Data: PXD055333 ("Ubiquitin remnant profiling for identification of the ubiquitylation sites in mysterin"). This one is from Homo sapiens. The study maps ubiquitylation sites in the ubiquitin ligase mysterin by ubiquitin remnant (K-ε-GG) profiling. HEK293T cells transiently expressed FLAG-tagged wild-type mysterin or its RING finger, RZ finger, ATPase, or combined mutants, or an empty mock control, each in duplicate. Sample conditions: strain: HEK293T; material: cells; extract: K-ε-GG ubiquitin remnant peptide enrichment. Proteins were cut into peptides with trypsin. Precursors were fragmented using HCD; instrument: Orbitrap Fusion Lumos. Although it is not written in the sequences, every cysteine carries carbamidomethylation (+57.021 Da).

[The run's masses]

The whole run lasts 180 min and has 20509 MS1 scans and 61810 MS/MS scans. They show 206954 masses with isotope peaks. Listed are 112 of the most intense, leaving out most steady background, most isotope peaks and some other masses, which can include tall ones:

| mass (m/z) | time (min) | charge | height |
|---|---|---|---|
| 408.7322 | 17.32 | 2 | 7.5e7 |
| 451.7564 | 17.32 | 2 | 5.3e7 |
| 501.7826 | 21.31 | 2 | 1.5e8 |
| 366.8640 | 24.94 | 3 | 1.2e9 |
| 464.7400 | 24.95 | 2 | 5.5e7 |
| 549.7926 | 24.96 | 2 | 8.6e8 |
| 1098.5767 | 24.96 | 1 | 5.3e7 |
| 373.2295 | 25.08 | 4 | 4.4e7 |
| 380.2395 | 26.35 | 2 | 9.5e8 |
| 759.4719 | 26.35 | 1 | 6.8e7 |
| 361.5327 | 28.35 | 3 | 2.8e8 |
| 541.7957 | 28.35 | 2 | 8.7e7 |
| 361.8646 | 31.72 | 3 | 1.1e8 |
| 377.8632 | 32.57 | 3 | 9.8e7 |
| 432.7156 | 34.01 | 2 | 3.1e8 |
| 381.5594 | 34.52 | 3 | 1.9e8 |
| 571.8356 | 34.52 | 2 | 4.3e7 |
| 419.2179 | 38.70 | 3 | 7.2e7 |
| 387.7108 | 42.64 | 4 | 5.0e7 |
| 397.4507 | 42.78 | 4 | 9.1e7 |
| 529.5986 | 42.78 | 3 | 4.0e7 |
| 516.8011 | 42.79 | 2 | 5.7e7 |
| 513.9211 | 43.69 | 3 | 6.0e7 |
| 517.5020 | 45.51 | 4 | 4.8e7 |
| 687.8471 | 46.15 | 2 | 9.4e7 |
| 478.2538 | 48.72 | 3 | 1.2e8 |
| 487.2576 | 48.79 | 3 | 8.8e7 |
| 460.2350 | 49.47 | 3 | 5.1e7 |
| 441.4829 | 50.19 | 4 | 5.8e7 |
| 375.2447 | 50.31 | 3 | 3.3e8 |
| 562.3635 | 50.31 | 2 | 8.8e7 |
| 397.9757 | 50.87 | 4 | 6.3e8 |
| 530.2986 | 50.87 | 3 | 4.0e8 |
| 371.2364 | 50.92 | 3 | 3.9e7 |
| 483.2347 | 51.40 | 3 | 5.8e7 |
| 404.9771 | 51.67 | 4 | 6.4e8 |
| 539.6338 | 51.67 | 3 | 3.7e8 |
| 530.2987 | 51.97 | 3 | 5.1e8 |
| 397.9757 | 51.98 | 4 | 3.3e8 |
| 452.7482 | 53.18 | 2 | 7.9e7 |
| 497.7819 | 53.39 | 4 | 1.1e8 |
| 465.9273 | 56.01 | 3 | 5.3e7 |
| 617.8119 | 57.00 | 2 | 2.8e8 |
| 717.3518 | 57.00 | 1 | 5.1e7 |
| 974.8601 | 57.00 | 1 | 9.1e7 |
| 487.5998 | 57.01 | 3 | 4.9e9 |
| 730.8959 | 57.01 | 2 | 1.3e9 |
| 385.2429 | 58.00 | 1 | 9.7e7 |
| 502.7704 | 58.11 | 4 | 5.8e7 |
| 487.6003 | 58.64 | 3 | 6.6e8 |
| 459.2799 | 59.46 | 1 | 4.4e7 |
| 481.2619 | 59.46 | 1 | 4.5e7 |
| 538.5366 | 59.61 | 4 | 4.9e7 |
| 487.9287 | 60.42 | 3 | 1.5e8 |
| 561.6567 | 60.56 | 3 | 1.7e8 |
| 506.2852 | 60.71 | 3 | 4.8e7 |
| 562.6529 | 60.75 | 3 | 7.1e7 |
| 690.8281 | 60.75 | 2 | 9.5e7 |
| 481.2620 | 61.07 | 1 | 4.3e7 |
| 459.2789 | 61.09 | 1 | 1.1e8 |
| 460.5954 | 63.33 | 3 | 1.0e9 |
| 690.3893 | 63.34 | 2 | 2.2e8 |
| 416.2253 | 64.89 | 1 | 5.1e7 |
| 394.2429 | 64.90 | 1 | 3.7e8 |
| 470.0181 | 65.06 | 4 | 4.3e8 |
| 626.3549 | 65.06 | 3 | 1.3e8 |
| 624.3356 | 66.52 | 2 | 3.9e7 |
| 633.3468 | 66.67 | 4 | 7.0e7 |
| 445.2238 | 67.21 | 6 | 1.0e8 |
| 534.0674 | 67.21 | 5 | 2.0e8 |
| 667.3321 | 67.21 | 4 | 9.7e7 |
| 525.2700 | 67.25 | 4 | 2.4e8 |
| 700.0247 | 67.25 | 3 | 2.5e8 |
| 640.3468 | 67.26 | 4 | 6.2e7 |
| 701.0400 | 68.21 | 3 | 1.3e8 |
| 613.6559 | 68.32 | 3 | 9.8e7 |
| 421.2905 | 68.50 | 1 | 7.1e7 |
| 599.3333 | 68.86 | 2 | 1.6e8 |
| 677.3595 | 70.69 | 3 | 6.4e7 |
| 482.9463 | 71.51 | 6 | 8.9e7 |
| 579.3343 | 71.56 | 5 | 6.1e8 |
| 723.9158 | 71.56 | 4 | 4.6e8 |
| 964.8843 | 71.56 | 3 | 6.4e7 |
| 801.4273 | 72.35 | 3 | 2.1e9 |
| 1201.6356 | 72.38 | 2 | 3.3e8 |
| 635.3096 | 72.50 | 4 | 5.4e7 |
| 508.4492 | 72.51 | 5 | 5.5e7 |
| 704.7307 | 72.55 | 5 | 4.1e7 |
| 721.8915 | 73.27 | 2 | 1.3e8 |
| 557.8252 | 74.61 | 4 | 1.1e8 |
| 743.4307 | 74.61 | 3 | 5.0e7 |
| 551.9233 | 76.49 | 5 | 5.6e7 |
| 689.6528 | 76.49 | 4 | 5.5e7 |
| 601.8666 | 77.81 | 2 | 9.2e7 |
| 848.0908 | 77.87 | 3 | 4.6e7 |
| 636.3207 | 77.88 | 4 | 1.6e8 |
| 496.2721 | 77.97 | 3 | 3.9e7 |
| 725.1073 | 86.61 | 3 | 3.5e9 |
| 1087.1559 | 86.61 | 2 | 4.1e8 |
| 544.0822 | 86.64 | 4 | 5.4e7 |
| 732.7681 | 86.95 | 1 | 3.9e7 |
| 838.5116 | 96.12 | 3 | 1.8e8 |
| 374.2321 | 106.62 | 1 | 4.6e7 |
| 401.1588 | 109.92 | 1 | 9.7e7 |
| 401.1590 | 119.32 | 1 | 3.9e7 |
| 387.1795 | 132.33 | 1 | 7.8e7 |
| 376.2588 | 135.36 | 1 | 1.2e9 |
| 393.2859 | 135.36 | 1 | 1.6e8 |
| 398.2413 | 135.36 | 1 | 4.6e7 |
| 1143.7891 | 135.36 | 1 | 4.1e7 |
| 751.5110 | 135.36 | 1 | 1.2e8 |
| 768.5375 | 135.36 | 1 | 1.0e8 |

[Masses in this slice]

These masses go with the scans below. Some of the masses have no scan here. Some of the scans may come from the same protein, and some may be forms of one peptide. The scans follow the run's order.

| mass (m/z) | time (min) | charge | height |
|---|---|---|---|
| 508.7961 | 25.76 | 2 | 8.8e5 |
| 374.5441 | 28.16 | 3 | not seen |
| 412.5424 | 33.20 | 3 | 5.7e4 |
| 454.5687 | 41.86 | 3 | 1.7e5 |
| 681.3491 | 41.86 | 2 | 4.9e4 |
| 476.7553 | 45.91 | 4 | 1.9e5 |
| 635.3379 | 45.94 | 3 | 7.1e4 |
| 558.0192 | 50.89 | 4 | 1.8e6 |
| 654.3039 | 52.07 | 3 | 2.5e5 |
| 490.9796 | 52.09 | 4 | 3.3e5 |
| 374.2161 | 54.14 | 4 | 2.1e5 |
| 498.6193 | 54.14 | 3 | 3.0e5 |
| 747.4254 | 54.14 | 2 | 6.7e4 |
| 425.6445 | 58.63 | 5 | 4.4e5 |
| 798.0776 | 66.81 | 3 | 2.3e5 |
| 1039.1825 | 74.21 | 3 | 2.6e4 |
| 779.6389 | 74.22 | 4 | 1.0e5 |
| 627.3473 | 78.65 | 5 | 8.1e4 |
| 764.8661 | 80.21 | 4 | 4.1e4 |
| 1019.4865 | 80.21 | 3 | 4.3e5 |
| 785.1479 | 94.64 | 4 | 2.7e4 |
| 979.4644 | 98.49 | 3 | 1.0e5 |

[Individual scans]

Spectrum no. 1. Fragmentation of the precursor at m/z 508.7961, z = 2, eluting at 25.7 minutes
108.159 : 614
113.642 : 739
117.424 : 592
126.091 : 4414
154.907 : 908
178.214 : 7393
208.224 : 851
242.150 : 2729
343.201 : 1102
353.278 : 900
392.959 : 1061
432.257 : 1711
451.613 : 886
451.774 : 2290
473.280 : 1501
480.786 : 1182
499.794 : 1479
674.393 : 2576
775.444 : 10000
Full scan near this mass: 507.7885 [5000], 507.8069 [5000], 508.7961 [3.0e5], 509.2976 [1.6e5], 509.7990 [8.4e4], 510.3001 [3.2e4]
Candidate peptides:
1. LQTRK[GG]EK: 45%
2. LQTRKEK[GG]: 30%
Source protein: Proliferation marker protein Ki-67 (MKI67, P46013) (or a close relative), if the peptide is right
Marked peaks for the leading candidate: 242.150 b2; 343.201 b3; 499.794 p-H2O++; 674.393 y4; 775.444 y5

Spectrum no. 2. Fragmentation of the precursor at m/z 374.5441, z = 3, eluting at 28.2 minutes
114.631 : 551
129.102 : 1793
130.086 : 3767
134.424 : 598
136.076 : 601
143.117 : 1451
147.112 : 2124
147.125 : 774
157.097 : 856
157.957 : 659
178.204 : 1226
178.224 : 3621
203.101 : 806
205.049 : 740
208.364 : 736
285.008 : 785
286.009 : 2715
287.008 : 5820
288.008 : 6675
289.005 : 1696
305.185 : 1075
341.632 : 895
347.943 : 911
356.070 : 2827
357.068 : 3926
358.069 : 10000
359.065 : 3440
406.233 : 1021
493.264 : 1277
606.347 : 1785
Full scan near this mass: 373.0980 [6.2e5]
Candidate peptides:
1. TTAK[GG]LSTSAK: 99%
Source protein: Ubiquitin-conjugating enzyme E2 E3 (UBE2E3, Q969T4)
Marked peaks: 129.102 y1-H2O; 130.086 y1-NH3; 147.112 y1; 203.101 b2; 305.185 y3; 406.233 y4; 493.264 y5; 606.347 y6

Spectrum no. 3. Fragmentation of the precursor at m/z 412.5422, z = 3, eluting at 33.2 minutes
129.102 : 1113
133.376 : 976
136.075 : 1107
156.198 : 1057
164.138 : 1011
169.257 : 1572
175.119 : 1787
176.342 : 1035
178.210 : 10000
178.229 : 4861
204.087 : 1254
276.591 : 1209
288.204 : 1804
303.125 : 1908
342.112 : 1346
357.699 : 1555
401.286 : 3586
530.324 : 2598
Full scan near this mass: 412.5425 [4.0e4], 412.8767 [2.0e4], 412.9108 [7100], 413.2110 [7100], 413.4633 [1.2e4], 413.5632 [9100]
Candidate peptides:
1. THHNDTELIR: 99%
Source protein: GMP synthase [glutamine-hydrolyzing] (GMPS, P49915)
Marked peaks: 175.119 y1; 288.204 y2; 303.125 b5++; 401.286 y3; 530.324 y4

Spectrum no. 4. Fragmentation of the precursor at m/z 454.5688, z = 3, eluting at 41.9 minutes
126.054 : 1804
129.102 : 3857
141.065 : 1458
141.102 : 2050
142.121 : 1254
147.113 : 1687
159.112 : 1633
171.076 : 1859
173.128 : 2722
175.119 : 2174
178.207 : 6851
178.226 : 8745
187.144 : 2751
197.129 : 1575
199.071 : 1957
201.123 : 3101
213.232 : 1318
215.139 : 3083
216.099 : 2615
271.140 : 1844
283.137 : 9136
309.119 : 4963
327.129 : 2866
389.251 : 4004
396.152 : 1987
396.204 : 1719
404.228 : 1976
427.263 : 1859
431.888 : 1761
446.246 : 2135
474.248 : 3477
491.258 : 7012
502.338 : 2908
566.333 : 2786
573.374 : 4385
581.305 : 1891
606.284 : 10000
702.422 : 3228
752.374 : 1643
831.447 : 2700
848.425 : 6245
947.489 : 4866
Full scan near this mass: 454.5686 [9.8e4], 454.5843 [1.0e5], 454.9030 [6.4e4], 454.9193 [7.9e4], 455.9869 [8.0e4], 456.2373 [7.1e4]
Candidate peptides:
1. ESQSVEEALK[GG]K: 95%
Source protein: GMP synthase [glutamine-hydrolyzing] (GMPS, P49915)
Marked peaks: 129.102 y1-H2O; 147.113 y1; 199.071 b2-H2O; 327.129 b3-H2O; 389.251 y2; 502.338 y3; 573.374 y4; 702.422 y5; 831.447 y6

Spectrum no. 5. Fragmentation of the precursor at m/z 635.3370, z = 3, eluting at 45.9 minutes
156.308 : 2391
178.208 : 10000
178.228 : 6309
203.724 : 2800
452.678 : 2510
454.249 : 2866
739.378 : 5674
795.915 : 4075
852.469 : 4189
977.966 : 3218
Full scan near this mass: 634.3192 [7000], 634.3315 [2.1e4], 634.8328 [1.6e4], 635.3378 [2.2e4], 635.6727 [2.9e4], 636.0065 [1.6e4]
Candidate peptides:
1. AELIK[GG]THHNDTELIR: 90%
Source protein: GMP synthase [glutamine-hydrolyzing] (GMPS, P49915)
Marked peaks: 454.249 b7++; 739.378 y11++; 795.915 y12++; 852.469 y13++

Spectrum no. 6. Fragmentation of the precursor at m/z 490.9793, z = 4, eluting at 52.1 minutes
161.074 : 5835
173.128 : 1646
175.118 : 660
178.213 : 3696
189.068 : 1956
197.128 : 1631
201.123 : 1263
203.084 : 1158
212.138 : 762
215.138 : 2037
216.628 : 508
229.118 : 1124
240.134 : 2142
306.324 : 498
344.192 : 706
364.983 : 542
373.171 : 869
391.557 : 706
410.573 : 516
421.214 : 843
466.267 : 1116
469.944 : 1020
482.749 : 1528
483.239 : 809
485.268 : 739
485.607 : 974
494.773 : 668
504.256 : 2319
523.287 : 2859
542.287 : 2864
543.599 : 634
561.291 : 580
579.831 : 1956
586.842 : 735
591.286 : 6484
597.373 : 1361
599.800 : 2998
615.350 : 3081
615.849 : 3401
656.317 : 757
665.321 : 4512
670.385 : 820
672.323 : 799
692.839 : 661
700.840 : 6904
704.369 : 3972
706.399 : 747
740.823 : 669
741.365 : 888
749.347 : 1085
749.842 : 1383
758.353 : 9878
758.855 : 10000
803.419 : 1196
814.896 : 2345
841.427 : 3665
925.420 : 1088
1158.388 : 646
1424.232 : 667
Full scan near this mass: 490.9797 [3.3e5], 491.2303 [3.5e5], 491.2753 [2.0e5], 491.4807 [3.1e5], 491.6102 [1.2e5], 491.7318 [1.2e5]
Candidate peptides:
1. GMGSLDAMDK[GG]HLSSQNR: 99%
Source protein: Inosine-5'-monophosphate dehydrogenase 2 (IMPDH2, P12268)
Marked peaks: 161.074 a2; 173.128 internal SL-CO; 175.118 y1; 189.068 b2; 201.123 internal SL; 203.084 internal AM; 229.118 internal LD; 373.171 internal GSLD; 421.214 y7++; 504.256 y4; 542.287 y8++; 543.599 y13+++; 591.286 y5; 599.800 y9++; 656.317 y10-H2O++; 665.321 y10++; 700.840 y11++; 704.369 y6; 749.347 y12-H2O++; 749.842 y12-NH3++; 758.353 y12++; 758.855 y12++ M+1; 814.896 y13++; 841.427 y7

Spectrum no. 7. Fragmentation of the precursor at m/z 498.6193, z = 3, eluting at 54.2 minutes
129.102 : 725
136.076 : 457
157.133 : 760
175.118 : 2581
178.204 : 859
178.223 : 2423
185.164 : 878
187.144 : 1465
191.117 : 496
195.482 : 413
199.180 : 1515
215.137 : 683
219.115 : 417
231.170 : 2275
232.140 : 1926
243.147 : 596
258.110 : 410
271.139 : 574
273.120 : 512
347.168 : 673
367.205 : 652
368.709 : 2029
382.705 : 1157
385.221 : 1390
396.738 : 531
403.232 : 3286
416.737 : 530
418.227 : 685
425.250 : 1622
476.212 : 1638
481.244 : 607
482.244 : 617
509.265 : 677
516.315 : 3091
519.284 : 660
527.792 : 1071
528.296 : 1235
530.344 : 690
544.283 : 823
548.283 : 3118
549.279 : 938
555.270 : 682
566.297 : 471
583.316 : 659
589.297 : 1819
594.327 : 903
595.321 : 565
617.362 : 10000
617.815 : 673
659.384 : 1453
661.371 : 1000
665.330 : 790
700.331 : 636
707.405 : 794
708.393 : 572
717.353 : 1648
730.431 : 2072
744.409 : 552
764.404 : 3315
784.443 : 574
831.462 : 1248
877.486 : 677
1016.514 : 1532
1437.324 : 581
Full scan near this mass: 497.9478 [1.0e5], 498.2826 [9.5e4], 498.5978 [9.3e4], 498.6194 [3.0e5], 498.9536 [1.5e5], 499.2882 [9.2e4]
Candidate peptides:
1. LK[GG]HGDVITIIDR: 99%
Source protein: Proliferation marker protein Ki-67 (MKI67, P46013)
Marked peaks: 175.118 y1; 273.120 y2-NH3; 382.705 b6++; 385.221 y3-H2O; 403.232 y3; 516.315 y4; 617.362 y5; 665.330 b5; 730.431 y6; 764.404 b6; 877.486 b7

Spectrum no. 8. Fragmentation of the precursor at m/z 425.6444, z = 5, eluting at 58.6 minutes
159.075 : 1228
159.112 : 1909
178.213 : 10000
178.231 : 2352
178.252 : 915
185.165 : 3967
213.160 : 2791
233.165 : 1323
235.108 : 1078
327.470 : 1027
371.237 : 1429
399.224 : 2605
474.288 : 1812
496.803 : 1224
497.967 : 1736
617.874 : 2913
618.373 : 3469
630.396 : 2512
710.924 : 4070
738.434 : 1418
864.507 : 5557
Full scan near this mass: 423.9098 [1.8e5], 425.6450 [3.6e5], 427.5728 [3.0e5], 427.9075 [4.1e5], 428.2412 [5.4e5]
Candidate peptides:
1. IVADFSASVK[GG]KPHTLLQR: 75%
2. IVADFSASVKK[GG]PHTLLQR: 10%
Source protein: GMP synthase [glutamine-hydrolyzing] (GMPS, P49915)
Marked peaks for the leading candidate: 159.075 internal SA; 185.165 a2; 213.160 b2; 235.108 internal FS; 399.224 b4; 474.288 y11+++; 496.803 y8++; 497.967 y12+++; 617.874 y9++; 618.373 y9++ M+1; 630.396 y5; 710.924 y11++; 864.507 y7

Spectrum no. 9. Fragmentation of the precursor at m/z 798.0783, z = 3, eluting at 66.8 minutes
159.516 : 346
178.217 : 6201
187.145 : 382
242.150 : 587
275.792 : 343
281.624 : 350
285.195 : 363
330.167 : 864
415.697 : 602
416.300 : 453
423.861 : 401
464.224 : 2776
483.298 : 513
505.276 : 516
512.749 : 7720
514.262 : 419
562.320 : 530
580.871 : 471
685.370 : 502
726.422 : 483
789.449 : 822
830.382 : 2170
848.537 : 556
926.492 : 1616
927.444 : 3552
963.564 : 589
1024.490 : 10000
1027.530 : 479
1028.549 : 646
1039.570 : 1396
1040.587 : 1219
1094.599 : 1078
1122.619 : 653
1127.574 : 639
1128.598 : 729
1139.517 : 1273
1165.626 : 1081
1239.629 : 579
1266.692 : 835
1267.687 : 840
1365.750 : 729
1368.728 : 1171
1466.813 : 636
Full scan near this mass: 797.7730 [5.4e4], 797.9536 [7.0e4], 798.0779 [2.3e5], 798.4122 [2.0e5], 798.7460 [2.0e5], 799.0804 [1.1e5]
Candidate peptides:
1. IQK[GG]ELAEITLDPPPNCSAGPK: 90%
Source protein: Ubiquitin-conjugating enzyme E2 E3 (UBE2E3, Q969T4) (or a close relative)
Marked peaks: 242.150 b2; 330.167 internal TLD; 415.697 y8++; 464.224 y9++; 512.749 y10++; 726.422 b5; 830.382 y8; 926.492 b7; 927.444 y9; 1024.490 y10; 1039.570 b8; 1122.619 b9-H2O; 1139.517 y11; 1368.728 b11

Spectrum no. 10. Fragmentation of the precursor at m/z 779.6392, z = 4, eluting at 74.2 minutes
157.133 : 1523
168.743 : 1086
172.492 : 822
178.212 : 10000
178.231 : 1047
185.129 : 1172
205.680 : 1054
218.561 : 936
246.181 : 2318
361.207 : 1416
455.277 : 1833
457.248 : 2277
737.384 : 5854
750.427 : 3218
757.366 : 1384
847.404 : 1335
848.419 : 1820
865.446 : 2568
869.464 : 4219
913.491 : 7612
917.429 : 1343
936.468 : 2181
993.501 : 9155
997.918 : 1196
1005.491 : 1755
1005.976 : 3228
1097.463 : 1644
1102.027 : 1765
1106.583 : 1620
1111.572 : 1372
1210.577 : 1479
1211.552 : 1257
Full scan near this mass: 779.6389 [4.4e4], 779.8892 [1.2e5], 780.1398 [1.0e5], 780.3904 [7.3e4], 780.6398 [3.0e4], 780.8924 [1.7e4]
Candidate peptides:
1. ALNRPPTYPTK[GG]YFGCELGAQTQFDVK: 90%
Source protein: Eukaryotic translation initiation factor 5 (EIF5, P55010)
Marked peaks: 157.133 a2; 185.129 b2; 246.181 y2; 361.207 y3; 455.277 b4; 457.248 b8++; 737.384 y6; 750.427 b7; 848.419 y7-NH3; 865.446 y7; 913.491 b8; 936.468 y8; 993.501 y9; 1005.491 b16++; 1102.027 y18++; 1106.583 y10

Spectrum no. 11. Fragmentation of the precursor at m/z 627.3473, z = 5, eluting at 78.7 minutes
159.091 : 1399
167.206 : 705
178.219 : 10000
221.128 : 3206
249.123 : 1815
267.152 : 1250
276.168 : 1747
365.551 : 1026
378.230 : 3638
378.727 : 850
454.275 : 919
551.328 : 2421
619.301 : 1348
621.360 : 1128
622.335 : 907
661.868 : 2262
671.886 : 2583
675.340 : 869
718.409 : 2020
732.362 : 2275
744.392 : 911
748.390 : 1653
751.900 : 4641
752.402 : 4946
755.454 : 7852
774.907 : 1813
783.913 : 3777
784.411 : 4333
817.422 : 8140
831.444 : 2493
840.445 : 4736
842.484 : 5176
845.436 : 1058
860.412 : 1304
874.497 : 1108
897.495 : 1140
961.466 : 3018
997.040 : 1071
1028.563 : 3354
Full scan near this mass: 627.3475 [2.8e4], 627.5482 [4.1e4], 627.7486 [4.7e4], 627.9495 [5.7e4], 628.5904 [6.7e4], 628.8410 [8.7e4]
Candidate peptides:
1. EDPPRPTPRPPPSAALLAGALWSPGLAK[GG]R: 60%
Source protein: Pleckstrin homology domain-containing family H member 3 (PLEKHH3, Q7Z736), if the peptide is right
Marked peaks: 159.091 imm W; 378.230 y6++; 661.868 y12-H2O++; 718.409 y13-H2O++; 748.390 b14++; 755.454 y6; 774.907 b15-H2O++; 783.913 b15++; 784.411 b15++ M+1; 831.444 b16-H2O++; 840.445 b16++; 842.484 y7; 1028.563 y8

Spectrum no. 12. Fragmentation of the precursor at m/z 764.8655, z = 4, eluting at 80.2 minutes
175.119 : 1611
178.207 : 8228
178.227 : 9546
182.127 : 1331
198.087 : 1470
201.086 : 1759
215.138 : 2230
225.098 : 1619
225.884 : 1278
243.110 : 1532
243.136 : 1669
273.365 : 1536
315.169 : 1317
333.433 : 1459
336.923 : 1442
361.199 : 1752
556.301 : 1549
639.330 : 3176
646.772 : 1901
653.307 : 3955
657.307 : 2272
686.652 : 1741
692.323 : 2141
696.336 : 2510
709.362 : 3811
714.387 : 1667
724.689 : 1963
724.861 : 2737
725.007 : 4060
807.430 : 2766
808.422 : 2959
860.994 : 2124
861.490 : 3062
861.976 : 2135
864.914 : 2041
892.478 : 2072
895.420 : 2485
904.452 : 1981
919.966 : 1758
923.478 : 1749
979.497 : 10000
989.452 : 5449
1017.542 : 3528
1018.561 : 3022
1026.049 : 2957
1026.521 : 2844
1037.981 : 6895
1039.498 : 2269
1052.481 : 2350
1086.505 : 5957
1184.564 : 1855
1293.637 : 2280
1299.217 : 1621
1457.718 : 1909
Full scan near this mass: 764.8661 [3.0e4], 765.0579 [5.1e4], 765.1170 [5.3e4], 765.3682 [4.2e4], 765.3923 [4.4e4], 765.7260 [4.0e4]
Candidate peptides:
1. ELAEITLDPPPNCSAGPK[GG]GDNIYEWR: 90%
Source protein: Ubiquitin-conjugating enzyme E2 E3 (UBE2E3, Q969T4) (or a close relative)
Marked peaks: 175.119 y1; 215.138 a2; 243.136 b2; 361.199 y2; 556.301 b5; 639.330 b6-H2O; 653.307 y4; 692.323 y17+++; 696.336 y10++; 724.861 y11++; 989.452 y16++; 1037.981 y17++; 1052.481 y8; 1086.505 y18++

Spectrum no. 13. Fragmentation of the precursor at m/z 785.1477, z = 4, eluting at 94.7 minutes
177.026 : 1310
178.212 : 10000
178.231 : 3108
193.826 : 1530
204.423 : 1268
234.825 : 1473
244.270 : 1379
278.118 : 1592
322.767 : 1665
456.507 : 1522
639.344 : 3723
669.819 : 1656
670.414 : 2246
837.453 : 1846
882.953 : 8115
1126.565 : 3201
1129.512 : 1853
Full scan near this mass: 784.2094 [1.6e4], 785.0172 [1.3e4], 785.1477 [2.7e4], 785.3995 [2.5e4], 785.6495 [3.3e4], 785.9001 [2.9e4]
Candidate peptides:
1. LQSWEETWSLIPEK[GG]GLPEDDPDIVVK: 60%
Source protein: Pleckstrin homology domain-containing family H member 3 (PLEKHH3, Q7Z736), if the peptide is right
Marked peaks: 639.344 internal PEK[GG]GL; 670.414 y6; 882.953 y15++; 1126.565 y10; 1129.512 b9-H2O

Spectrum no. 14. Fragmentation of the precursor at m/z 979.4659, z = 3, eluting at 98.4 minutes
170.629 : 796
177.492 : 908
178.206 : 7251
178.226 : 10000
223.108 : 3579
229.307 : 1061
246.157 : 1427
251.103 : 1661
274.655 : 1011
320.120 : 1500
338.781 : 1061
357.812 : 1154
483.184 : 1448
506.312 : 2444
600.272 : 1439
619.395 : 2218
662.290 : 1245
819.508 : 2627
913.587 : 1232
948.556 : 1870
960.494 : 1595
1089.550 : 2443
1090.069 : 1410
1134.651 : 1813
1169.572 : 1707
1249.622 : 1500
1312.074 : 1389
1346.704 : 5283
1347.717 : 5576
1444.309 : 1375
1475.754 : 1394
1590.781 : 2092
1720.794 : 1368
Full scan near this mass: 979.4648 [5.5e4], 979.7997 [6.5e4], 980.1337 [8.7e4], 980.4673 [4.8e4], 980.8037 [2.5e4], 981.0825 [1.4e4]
Candidate peptides:
1. SYSYVCGISSK[GG]DEPDWESLIFLAR: 99%
Source protein: GMP synthase [glutamine-hydrolyzing] (GMPS, P49915)
Marked peaks: 223.108 a2; 246.157 y2; 251.103 b2; 320.120 b3-H2O; 483.184 b4-H2O; 506.312 y4; 600.272 b5; 619.395 y5; 819.508 y7; 948.556 y8; 960.494 y15++; 1134.651 y9; 1346.704 y11; 1347.717 y11 M+1; 1475.754 y12; 1590.781 y13

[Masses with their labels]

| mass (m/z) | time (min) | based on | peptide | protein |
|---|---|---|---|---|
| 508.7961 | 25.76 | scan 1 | LQTRK[GG]EK (only a guess) | MKI67 (or a close relative), if the peptide is right |
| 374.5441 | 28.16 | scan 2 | TTAK[GG]LSTSAK | UBE2E3 |
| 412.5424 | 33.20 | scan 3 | THHNDTELIR | GMPS |
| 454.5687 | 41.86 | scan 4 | ESQSVEEALK[GG]K | GMPS |
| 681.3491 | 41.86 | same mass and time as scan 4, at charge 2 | ESQSVEEALK[GG]K | GMPS |
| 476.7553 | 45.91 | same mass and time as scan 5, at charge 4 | AELIK[GG]THHNDTELIR | GMPS |
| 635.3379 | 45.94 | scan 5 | AELIK[GG]THHNDTELIR | GMPS |
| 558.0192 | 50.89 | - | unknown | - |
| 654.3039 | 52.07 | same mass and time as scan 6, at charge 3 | GMGSLDAMDK[GG]HLSSQNR | IMPDH2 |
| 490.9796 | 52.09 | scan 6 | GMGSLDAMDK[GG]HLSSQNR | IMPDH2 |
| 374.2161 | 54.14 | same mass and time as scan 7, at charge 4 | LK[GG]HGDVITIIDR | MKI67 |
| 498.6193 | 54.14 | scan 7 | LK[GG]HGDVITIIDR | MKI67 |
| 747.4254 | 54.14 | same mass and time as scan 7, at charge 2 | LK[GG]HGDVITIIDR | MKI67 |
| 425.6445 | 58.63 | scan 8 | IVADFSASVK[GG]KPHTLLQR (site uncertain) | GMPS |
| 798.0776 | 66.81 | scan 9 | IQK[GG]ELAEITLDPPPNCSAGPK | UBE2E3 (or a close relative) |
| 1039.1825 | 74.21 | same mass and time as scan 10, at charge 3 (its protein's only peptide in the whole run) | ALNRPPTYPTK[GG]YFGCELGAQTQFDVK | EIF5 (rests on one peptide) |
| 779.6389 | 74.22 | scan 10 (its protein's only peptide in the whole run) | ALNRPPTYPTK[GG]YFGCELGAQTQFDVK | EIF5 (rests on one peptide) |
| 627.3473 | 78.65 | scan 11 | EDPPRPTPRPPPSAALLAGALWSPGLAK[GG]R (uncertain) | PLEKHH3, if the peptide is right |
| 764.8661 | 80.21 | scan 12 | ELAEITLDPPPNCSAGPK[GG]GDNIYEWR | UBE2E3 (or a close relative) |
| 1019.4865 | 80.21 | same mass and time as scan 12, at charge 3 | ELAEITLDPPPNCSAGPK[GG]GDNIYEWR | UBE2E3 (or a close relative) |
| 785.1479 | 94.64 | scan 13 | LQSWEETWSLIPEK[GG]GLPEDDPDIVVK (uncertain) | PLEKHH3, if the peptide is right |
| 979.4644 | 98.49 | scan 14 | SYSYVCGISSK[GG]DEPDWESLIFLAR | GMPS |

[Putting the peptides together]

- Scans 2, 9 and 12: 3 peptides of Ubiquitin-conjugating enzyme E2 E3 (UBE2E3, Q969T4). These scans cover residues 55-64 and 66-94 of its 207 residues. 2 of the peptides could also come from a close relative.
- Scans 3, 4, 5, 8 and 14: 5 peptides of GMP synthase [glutamine-hydrolyzing] (GMPS, P49915). These scans cover residues 279-289, 385-399, 468-485 and 525-548 of its 693 residues.